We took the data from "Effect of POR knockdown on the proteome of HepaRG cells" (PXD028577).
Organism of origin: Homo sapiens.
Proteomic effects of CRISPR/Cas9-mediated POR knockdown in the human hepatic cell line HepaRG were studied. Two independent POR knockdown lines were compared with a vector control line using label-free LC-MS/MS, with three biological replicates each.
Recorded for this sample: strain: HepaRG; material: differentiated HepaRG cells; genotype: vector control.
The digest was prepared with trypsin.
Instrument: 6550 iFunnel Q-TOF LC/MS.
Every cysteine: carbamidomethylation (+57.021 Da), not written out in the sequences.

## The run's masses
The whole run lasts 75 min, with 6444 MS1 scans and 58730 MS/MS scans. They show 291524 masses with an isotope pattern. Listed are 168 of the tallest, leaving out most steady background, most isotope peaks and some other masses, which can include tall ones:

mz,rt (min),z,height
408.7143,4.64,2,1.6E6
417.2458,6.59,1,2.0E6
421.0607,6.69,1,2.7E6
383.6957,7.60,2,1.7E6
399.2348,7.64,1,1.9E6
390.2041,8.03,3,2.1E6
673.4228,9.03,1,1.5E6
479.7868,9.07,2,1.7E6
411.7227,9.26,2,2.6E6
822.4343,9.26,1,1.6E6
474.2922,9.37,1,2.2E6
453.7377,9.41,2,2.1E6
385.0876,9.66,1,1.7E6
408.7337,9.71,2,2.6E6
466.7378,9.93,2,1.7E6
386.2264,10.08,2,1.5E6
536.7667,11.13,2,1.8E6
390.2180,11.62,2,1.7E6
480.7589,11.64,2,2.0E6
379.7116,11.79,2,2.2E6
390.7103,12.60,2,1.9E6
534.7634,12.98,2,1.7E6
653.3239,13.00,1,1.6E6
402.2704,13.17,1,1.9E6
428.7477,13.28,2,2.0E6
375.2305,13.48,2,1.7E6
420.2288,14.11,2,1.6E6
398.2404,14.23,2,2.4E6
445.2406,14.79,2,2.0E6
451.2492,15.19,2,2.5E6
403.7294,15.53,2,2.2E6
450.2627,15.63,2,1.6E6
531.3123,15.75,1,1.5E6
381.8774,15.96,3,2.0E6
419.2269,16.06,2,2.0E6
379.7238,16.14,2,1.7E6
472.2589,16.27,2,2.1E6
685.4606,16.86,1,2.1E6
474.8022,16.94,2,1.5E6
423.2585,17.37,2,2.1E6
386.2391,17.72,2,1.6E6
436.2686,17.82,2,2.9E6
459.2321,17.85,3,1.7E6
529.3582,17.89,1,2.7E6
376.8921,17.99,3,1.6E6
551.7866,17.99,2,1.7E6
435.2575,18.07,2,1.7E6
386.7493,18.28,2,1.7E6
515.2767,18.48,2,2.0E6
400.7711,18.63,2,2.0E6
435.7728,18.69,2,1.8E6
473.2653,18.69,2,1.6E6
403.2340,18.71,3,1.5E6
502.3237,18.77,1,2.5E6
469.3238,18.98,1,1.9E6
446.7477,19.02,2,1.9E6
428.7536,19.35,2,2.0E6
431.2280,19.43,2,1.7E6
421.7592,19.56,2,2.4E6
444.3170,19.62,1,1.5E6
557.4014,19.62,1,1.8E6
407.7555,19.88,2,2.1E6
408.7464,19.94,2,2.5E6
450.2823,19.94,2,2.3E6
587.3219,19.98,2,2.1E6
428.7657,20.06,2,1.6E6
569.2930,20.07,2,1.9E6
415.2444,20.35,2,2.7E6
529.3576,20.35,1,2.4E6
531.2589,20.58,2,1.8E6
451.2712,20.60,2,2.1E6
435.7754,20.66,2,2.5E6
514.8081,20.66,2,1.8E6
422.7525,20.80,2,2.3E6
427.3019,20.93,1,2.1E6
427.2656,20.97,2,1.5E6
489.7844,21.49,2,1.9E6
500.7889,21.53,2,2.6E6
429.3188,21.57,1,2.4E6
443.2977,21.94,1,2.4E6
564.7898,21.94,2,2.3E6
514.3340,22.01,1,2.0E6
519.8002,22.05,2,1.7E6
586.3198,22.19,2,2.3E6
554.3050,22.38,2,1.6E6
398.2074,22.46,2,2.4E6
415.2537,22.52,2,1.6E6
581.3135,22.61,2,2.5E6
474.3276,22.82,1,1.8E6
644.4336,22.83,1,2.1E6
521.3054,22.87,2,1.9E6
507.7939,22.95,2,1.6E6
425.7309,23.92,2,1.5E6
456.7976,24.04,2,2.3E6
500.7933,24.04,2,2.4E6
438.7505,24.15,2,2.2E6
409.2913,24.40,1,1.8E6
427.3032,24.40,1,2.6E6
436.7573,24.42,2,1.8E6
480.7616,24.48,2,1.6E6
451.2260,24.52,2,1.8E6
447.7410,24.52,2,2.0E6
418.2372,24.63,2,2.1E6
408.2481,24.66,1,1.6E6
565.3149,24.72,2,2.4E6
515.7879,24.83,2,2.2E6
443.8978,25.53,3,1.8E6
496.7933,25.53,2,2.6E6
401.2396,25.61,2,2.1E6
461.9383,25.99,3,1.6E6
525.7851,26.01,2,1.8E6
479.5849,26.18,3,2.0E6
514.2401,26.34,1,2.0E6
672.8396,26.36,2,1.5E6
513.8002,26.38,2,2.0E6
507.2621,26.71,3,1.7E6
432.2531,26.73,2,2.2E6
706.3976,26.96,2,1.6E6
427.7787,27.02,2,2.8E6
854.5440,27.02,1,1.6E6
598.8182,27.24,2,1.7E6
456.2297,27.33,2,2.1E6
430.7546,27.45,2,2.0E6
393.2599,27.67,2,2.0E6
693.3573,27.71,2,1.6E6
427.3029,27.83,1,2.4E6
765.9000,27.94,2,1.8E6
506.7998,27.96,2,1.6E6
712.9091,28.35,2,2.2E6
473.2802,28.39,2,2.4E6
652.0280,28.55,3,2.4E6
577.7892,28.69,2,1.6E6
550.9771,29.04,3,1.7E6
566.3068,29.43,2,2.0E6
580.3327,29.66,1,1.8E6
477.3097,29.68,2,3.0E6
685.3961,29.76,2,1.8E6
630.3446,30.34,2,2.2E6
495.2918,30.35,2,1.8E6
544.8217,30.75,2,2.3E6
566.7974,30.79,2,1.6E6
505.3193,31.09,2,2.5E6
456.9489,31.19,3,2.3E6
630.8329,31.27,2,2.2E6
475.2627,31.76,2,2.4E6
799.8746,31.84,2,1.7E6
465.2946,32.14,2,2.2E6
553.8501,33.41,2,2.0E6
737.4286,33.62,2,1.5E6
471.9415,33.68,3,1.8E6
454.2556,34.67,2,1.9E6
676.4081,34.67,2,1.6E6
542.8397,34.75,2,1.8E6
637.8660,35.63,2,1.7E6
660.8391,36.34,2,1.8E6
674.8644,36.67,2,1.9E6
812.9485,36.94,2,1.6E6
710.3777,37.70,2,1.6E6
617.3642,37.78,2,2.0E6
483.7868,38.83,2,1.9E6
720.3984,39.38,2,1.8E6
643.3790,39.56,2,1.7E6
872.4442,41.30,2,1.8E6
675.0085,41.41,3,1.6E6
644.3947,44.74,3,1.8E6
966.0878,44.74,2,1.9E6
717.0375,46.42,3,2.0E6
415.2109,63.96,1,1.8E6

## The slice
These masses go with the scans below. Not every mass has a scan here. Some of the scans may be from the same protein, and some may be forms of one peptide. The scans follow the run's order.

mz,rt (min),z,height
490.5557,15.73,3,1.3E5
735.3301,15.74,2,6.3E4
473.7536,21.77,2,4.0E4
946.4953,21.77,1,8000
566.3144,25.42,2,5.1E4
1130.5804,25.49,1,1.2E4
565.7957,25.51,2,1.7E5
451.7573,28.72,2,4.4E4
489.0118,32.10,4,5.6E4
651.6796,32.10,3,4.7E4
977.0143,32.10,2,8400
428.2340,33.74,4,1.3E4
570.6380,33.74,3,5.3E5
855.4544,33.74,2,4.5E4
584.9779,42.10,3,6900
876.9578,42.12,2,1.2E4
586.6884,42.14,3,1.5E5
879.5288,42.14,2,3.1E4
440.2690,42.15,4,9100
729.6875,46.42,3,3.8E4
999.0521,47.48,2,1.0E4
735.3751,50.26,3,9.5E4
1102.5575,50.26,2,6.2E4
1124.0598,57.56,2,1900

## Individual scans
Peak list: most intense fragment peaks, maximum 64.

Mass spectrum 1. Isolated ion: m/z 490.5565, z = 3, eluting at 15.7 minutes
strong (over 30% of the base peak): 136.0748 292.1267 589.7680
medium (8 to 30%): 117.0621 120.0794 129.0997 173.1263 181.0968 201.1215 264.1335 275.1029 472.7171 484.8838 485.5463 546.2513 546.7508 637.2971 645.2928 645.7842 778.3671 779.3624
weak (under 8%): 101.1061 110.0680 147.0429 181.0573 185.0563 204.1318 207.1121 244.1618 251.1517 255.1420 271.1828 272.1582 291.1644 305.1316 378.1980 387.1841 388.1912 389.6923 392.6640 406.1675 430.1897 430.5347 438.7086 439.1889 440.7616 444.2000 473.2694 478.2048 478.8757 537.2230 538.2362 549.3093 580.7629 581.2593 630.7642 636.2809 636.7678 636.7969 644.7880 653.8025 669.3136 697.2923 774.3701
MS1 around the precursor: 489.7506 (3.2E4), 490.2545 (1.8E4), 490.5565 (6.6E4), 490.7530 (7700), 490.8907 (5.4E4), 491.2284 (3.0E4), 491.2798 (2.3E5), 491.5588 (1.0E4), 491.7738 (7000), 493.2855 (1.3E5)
Suggested sequence: YQSFGNNHFAER [0.90]
Protein: UDP-glucuronosyltransferase 1A6 (UGT1A6, P19224)
Fragment ions: 387.18 [y6^2+], 444.20 [y7^2+ +N], 472.72 [y8^2+ +G], 546.25 [y9^2+ +F], 589.77 [y10^2+ +S], 653.80 [y11^2+ +Q], 292.13 [b2 +YQ], 697.29 [b6], 580.76 [y10-H2O^2+], 581.26 [y10-NH3^2+], 644.79 [y11-H2O^2+], 645.29 [y11-NH3^2+], 275.10 [b2-NH3], 264.13 [a2], 484.88 [parent-NH3^3+], 406.17 [SFGN internal], 110.07 [imm. H], 120.08 [imm. F], 136.07 [imm. Y], 546.75 [y9^2+ isotope]

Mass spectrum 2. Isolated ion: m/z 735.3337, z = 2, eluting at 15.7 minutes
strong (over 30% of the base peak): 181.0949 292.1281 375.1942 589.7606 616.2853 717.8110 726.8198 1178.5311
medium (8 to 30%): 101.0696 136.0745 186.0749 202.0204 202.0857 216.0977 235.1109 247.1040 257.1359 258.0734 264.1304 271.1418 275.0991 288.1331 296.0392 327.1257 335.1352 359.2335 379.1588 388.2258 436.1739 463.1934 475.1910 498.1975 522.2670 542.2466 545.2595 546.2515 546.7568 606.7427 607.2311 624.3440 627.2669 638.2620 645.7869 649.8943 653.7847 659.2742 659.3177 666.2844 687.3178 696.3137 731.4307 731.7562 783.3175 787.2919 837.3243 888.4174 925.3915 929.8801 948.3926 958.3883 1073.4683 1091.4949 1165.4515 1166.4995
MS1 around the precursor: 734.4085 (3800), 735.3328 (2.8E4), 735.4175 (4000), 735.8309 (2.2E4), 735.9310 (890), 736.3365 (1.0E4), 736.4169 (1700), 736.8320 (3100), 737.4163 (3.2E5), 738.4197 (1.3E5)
The same neutral mass as scan 1, in a different charge state and at about the same time. Shared peaks include that scan's b2, y9^2+ and y10^2+.
Suggested sequence: YQSFGNNHFAER [0.99]
Protein: UDP-glucuronosyltransferase 1A6 (UGT1A6, P19224)
Fragment ions: 375.19 [y3 +AER], 522.27 [y4 +F], 659.32 [y5 +H], 1091.49 [y9], 546.25 [y9^2+], 1178.53 [y10 +S], 589.76 [y10^2+], 653.78 [y11^2+ +Q], 292.13 [b2 +YQ], 379.16 [b3 +S], 948.39 [b8], 1166.50 [b10 +FA], 1073.47 [y9-H2O], 275.10 [b2-NH3], 264.13 [a2], 726.82 [parent-NH3^2+], 101.07 [imm. Q], 136.07 [imm. Y]

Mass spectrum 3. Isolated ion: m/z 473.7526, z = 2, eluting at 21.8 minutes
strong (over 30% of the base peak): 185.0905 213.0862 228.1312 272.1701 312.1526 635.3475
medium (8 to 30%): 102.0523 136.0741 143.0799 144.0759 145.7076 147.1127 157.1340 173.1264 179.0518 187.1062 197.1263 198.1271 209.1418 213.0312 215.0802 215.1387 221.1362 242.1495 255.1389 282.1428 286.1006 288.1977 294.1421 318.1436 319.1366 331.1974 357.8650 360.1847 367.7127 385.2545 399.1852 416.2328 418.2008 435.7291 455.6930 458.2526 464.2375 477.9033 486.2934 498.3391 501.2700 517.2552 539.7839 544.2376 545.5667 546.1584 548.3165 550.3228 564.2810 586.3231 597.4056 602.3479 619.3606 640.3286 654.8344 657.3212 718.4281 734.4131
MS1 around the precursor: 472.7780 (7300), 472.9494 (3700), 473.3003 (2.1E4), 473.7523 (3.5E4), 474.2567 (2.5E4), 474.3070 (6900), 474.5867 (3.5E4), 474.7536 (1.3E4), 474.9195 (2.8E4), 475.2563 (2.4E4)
Suggested sequence: DPVSYIPR [0.99]
Protein: UDP-glucuronosyltransferase 1A6 (UGT1A6, P19224)
Fragment ions: 272.17 [y2 +PR], 385.25 [y3 +I], 548.32 [y4 +Y], 635.35 [y5 +S], 734.41 [y6 +V], 367.71 [y6^2+], 416.23 [y7^2+ +P], 213.09 [b2 +DP], 312.15 [b3 +V], 399.19 [b4 +S], 294.14 [b3-H2O], 544.24 [b5-H2O], 657.32 [b6-H2O], 185.09 [a2], 136.07 [imm. Y]

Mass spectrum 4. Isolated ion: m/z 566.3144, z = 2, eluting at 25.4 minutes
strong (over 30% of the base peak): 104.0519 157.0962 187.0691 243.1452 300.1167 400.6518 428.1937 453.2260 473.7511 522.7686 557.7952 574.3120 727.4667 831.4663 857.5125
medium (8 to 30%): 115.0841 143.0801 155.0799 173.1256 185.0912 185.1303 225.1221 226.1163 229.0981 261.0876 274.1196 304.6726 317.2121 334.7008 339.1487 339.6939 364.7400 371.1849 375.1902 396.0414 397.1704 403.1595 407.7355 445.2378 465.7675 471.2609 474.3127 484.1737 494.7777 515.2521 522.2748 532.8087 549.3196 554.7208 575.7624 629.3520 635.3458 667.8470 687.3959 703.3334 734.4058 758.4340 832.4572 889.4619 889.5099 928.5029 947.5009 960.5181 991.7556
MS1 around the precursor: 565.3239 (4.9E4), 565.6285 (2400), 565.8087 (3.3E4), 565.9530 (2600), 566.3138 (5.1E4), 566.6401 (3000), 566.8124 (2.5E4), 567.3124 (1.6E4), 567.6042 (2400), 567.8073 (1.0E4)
Suggested sequence: K[Carbamyl]AMAIADALGK [0.85]; else [Carbamyl]-KAMAIADALGK [0.05]
Protein: UDP-glucuronosyltransferase 1A6 (UGT1A6, P19224) (or a close relative)
Fragment ions for the leading candidate: 317.21 [y3 +LGK], 574.31 [y6 +ADA], 687.40 [y7 +I], 758.43 [y8 +A], 889.46 [y9 +M], 445.24 [y9^2+], 960.52 [y10 +A], 243.15 [b2 +K[Carbamyl]A], 629.35 [b6], 928.50 [b9 +DAL], 226.12 [b2-NH3], 428.19 [b4-NH3], 557.80 [parent-NH3^2+], 274.12 [AMA internal], 104.05 [imm. M]

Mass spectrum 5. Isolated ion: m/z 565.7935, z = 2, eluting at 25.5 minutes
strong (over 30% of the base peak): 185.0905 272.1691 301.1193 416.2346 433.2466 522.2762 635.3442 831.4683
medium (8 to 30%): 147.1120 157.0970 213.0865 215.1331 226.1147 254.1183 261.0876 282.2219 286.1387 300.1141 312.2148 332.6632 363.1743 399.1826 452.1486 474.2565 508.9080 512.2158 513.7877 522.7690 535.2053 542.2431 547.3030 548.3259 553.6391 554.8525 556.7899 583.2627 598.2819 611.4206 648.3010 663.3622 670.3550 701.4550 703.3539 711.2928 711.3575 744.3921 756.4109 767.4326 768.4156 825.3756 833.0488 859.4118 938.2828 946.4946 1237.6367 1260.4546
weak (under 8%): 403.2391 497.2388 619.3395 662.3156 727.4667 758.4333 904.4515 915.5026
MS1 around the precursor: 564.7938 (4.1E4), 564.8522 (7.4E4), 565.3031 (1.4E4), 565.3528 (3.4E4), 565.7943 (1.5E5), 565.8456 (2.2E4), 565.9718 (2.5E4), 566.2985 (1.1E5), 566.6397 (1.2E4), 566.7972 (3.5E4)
Relative to scan 3, this peptide measures about 184.08 Da heavier. Shared peaks include scan 3's y2, y4, y5 and y7^2+. Shifted by that mass: that scan's b4 to 583.26 (b6 here).
Suggested sequence: SPDPVSYIPR [0.99]
Protein: UDP-glucuronosyltransferase 1A6 (UGT1A6, P19224)
Fragment ions: 272.17 [y2 +PR], 548.33 [y4 +YI], 635.34 [y5 +S], 831.47 [y7 +PV], 416.23 [y7^2+], 946.49 [y8 +D], 522.28 [y9^2+ +P], 185.09 [b2 +SP], 300.11 [b3 +D], 583.26 [b6 +PVS], 859.41 [b8 +YI], 157.10 [a2], 556.79 [parent-H2O^2+], 213.09 [PD internal], 399.18 [DPVS internal]

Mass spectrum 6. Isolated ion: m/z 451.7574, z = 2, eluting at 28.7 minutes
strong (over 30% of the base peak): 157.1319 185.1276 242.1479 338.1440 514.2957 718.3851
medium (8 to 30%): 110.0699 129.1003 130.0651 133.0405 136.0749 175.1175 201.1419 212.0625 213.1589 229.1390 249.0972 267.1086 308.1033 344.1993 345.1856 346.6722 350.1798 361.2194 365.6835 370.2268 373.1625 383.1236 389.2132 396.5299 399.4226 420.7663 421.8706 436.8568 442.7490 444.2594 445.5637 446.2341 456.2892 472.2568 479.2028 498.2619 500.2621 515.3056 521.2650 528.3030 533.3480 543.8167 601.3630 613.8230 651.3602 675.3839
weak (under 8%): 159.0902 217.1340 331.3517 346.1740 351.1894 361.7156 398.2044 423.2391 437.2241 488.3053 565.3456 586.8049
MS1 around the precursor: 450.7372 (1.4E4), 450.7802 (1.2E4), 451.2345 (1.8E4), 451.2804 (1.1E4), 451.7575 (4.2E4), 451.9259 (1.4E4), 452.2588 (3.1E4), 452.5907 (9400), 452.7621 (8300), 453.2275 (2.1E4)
Suggested sequence: unassigned

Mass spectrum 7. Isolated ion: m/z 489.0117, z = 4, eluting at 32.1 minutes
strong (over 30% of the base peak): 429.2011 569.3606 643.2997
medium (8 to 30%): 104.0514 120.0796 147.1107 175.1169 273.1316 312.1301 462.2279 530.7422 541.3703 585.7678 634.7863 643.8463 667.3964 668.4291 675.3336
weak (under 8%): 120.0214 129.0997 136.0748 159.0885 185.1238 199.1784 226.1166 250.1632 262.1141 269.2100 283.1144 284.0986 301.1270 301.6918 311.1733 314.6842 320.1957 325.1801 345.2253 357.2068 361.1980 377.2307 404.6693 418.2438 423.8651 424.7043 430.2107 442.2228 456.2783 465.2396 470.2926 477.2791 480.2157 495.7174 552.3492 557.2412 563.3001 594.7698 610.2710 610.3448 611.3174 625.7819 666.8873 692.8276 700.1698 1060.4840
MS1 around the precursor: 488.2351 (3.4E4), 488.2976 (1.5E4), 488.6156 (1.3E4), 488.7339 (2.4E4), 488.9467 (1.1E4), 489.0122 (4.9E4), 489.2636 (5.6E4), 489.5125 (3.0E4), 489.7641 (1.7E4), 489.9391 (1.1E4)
Suggested sequence: DKLLVVPQDGSHWLSMK [0.90]
Protein: UDP-glucuronosyltransferase 1A6 (UGT1A6, P19224)
Fragment ions: 147.11 [y1 +K], 1060.48 [y9], 530.74 [y9^2+], 594.77 [y10^2+ +Q], 643.30 [y11^2+ +P], 429.20 [y11^3+], 692.83 [y12^2+ +V], 462.23 [y12^3+], 357.21 [b3 +DKL], 470.29 [b4 +L], 569.36 [b5 +V], 668.43 [b6 +V], 129.10 [y1-H2O], 585.77 [y10-H2O^2+], 634.79 [y11-NH3^2+], 226.12 [b2-H2O], 104.05 [imm. M], 159.09 [imm. W]

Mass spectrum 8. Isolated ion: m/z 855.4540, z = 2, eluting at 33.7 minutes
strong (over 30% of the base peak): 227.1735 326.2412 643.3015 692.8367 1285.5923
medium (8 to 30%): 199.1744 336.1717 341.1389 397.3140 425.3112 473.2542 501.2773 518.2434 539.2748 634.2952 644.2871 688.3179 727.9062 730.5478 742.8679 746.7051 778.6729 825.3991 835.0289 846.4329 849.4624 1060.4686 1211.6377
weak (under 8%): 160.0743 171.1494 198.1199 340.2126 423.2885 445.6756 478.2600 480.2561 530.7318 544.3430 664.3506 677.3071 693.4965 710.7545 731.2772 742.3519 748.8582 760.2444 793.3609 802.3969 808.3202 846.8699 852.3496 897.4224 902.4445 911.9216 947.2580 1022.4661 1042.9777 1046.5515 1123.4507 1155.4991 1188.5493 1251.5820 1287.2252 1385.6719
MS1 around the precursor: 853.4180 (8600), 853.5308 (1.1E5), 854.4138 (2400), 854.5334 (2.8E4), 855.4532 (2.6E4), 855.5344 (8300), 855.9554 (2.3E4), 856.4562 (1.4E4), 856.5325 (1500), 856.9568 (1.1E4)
Compared with scan 7, the neutral mass is about 243.12 Da lighter. Recurring here: that scan's y9, y11^2+ and y12^2+. Shifted by that mass: scan 7's b4 to 227.17 (b2 here), b5 to 326.24 (b3 here), b6 to 425.31 (b4 here).
Suggested sequence: LLVVPQDGSHWLSMK [0.99]
Protein: UDP-glucuronosyltransferase 1A6 (UGT1A6, P19224)
Fragment ions: 478.26 [y4], 664.35 [y5 +W], 1060.47 [y9], 1188.55 [y10 +Q], 1285.59 [y11 +P], 643.30 [y11^2+], 692.84 [y12^2+ +V], 227.17 [b2 +LL], 326.24 [b3 +V], 425.31 [b4 +V], 1046.55 [b10], 634.30 [y11-H2O^2+], 397.31 [a4], 846.43 [parent-H2O^2+], 518.24 [WLSM internal]

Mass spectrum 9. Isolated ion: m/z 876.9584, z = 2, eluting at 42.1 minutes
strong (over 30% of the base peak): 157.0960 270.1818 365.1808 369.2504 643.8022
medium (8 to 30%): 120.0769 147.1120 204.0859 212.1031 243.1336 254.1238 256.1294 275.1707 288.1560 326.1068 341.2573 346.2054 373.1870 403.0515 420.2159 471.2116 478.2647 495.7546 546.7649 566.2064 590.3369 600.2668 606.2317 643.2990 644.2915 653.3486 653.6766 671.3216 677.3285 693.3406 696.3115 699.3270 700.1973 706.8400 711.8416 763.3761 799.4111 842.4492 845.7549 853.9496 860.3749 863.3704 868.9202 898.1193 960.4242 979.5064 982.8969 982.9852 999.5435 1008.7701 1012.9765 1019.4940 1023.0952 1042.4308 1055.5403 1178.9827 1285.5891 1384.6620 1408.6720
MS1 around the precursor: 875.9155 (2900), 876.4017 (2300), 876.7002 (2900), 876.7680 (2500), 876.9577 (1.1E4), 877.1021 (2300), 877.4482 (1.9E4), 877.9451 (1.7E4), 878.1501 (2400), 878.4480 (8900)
Compared with scan 8, this peptide measures about 43.01 Da heavier. Shared peaks include scan 8's y4, y11 and y11^2+. Shifted by that mass: that scan's b2 to 270.18, b3 to 369.25.
Suggested sequence: [Carbamyl]-LLVVPQDGSHWLSMK [0.90]
Protein: UDP-glucuronosyltransferase 1A6 (UGT1A6, P19224)
Fragment ions: 147.11 [y1 +K], 365.18 [y3 +SM], 478.26 [y4 +L], 1285.59 [y11], 643.30 [y11^2+], 1384.66 [y12 +V], 157.10 [b1 +[Carbamyl]-L], 270.18 [b2 +L], 369.25 [b3 +V], 341.26 [a3]

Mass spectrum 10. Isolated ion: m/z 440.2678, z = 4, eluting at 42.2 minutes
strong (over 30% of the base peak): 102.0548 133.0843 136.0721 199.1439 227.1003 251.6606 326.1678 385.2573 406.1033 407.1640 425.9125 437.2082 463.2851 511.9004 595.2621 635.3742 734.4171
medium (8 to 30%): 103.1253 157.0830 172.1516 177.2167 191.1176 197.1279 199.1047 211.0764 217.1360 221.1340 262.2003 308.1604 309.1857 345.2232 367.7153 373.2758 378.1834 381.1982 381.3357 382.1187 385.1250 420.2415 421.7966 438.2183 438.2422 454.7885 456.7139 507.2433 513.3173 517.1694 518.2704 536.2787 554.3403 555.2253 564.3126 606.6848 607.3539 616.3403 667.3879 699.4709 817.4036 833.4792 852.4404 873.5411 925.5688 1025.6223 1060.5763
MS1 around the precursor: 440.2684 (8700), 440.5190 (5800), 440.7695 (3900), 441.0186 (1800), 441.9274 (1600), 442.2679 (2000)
Suggested sequence: GHEIVVVVPEVNLLLK [0.90]
Protein: UDP-glucuronosyltransferase 1A6 (UGT1A6, P19224)
Fragment ions: 373.28 [y3 +LLK], 699.47 [y6 +VNL], 925.57 [y8 +PE], 463.29 [y8^2+], 437.21 [b4], 536.28 [b5 +V], 734.42 [b7 +VV], 367.72 [b7^2+], 833.48 [b8 +V], 518.27 [b5-H2O], 102.05 [imm. E]

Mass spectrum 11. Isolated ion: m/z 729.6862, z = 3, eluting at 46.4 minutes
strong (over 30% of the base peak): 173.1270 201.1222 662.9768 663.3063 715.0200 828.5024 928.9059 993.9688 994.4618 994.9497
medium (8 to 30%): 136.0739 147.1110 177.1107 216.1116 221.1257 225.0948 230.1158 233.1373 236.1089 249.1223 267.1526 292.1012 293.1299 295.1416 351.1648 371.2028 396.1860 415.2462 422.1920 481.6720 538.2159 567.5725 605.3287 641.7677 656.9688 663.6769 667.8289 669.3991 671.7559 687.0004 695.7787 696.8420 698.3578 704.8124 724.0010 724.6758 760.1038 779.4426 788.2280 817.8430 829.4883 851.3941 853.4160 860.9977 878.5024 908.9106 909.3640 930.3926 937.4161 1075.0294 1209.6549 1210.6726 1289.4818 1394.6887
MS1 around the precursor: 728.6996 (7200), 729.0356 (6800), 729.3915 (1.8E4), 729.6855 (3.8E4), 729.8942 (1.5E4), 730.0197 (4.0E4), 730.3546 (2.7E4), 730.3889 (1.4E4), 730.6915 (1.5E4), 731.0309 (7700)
Suggested sequence: unassigned

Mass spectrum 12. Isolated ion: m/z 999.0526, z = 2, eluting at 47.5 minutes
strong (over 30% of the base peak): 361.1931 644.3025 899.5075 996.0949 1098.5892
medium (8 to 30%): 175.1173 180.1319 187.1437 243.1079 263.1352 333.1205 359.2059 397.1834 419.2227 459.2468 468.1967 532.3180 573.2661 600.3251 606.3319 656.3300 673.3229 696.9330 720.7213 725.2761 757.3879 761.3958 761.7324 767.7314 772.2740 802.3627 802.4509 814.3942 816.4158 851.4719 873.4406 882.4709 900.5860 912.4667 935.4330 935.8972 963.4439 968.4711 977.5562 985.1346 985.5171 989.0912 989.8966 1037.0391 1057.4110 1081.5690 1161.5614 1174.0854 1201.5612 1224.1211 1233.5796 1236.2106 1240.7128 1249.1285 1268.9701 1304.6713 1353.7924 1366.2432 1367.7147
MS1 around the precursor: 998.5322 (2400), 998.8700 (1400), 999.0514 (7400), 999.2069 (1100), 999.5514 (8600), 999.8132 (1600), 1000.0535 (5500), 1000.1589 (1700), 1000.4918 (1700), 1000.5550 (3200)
Suggested sequence: AMAIADALGK[Carbamyl]IPQTVLWR [0.35]
Protein: UDP-glucuronosyltransferase 1A6 (UGT1A6, P19224) (or a close relative), if the peptide is right
Fragment ions: 175.12 [y1 +R], 361.19 [y2 +W], 802.45 [y6], 899.51 [y7 +P], 1240.71 [y10 +GK[Carbamyl]I], 1353.79 [y11 +L], 573.27 [b6], 644.30 [b7 +A], 757.39 [b8 +L], 985.52 [b10 +GK[Carbamyl]], 1098.59 [b11 +I], 882.47 [y7-NH3], 968.47 [b10-NH3], 1081.57 [b11-NH3]

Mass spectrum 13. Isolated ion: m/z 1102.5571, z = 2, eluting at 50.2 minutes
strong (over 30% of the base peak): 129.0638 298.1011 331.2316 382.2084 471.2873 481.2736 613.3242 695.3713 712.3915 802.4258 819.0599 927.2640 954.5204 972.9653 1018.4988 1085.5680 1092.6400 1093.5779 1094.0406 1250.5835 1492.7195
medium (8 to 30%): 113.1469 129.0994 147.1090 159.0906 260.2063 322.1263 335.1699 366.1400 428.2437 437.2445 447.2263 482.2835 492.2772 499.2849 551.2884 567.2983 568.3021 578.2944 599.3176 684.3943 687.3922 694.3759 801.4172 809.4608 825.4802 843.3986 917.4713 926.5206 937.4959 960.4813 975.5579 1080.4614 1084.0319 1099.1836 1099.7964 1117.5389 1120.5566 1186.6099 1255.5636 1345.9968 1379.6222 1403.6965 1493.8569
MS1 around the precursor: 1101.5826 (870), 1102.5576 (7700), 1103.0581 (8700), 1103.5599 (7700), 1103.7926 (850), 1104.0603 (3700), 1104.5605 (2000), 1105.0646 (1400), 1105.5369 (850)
Suggested sequence: GAGVTLNVLEMTSEDLENALK [0.99]
Protein: UDP-glucuronosyltransferase 1A6 (UGT1A6, P19224) (or a close relative)
Fragment ions: 147.11 [y1 +K], 331.23 [y3 +AL], 687.39 [y6 +LEN], 802.43 [y7 +D], 1018.50 [y9 +SE], 1250.58 [y11 +MT], 1379.62 [y12 +E], 1492.72 [y13 +L], 960.48 [y17^2+], 129.06 [b2 +GA], 499.28 [b6], 613.32 [b7 +N], 712.39 [b8 +V], 825.48 [b9 +L], 954.52 [b10 +E], 1085.57 [b11 +M], 1186.61 [b12 +T], 428.24 [y4-NH3], 481.27 [b6-H2O], 694.38 [b8-H2O], 695.37 [b8-NH3], 937.50 [b10-NH3], 471.29 [a6], 926.52 [a10], 1094.04 [parent-NH3^2+]

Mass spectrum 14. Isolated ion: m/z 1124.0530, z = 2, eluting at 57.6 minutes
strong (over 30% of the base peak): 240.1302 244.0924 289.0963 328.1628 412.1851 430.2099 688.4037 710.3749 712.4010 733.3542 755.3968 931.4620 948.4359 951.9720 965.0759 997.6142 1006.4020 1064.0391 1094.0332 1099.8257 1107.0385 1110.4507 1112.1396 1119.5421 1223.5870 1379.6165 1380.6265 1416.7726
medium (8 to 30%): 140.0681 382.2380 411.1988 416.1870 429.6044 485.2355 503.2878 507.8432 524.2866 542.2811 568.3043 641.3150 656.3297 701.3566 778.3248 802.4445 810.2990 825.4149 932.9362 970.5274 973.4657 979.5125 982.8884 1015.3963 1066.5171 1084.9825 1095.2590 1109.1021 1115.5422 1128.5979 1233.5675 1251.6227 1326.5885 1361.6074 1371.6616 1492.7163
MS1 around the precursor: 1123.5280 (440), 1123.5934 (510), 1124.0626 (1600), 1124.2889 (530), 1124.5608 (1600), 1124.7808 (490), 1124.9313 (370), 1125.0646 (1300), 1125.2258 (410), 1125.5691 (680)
Suggested sequence: [Carbamyl]-GAGVTLNVLEMTSEDLENALK [0.35]
Protein: UDP-glucuronosyltransferase 1A6 (UGT1A6, P19224) (or a close relative), if the peptide is right
Fragment ions: 931.46 [y8], 1119.54 [y10 +TS], 1379.62 [y12 +EM], 1492.72 [y13 +L], 328.16 [b4], 542.28 [b6 +TL], 656.33 [b7 +N], 755.40 [b8 +V], 1233.57 [y11-NH3], 1361.61 [y12-H2O], 951.97 [y17-NH3^2+], 411.20 [b5-H2O], 524.29 [b6-H2O], 979.51 [b10-H2O], 1115.54 [parent-NH3^2+], 1380.63 [y12 isotope]

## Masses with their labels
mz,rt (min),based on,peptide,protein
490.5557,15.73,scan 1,YQSFGNNHFAER,UGT1A6
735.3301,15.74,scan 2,YQSFGNNHFAER,UGT1A6
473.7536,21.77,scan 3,DPVSYIPR,UGT1A6
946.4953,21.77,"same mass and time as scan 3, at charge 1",DPVSYIPR,UGT1A6
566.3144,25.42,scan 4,K[Carbamyl]AMAIADALGK (site uncertain),UGT1A6 (or a close relative)
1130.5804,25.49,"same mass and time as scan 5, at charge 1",SPDPVSYIPR,UGT1A6
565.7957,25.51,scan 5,SPDPVSYIPR,UGT1A6
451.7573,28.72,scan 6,unknown,-
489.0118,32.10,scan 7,DKLLVVPQDGSHWLSMK,UGT1A6
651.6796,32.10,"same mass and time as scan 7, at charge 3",DKLLVVPQDGSHWLSMK,UGT1A6
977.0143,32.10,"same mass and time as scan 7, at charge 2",DKLLVVPQDGSHWLSMK,UGT1A6
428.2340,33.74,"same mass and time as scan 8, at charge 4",LLVVPQDGSHWLSMK,UGT1A6
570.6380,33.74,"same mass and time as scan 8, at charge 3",LLVVPQDGSHWLSMK,UGT1A6
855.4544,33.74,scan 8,LLVVPQDGSHWLSMK,UGT1A6
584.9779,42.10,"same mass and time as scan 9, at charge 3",[Carbamyl]-LLVVPQDGSHWLSMK,UGT1A6
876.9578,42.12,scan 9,[Carbamyl]-LLVVPQDGSHWLSMK,UGT1A6
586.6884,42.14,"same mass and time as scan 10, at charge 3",GHEIVVVVPEVNLLLK,UGT1A6
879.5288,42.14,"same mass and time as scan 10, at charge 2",GHEIVVVVPEVNLLLK,UGT1A6
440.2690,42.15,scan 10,GHEIVVVVPEVNLLLK,UGT1A6
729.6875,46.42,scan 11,unknown,-
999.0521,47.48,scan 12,AMAIADALGK[Carbamyl]IPQTVLWR (only a guess),"UGT1A6 (or a close relative), if the peptide is right"
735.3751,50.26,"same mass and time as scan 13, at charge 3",GAGVTLNVLEMTSEDLENALK,UGT1A6 (or a close relative)
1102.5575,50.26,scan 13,GAGVTLNVLEMTSEDLENALK,UGT1A6 (or a close relative)
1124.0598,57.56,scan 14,[Carbamyl]-GAGVTLNVLEMTSEDLENALK (only a guess),"UGT1A6 (or a close relative), if the peptide is right"

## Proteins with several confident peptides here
- Scans 1, 2, 3, 4, 5, 7, 8, 9, 10 and 13: 8 peptides of UDP-glucuronosyltransferase 1A6 (UGT1A6, P19224). These scans cover residues 27-43, 53-68, 91-102, 185-194, 317-327 and 407-427 of its 532 residues. 2 of the peptides could also come from a close relative. Scans 12 and 14 may belong here too.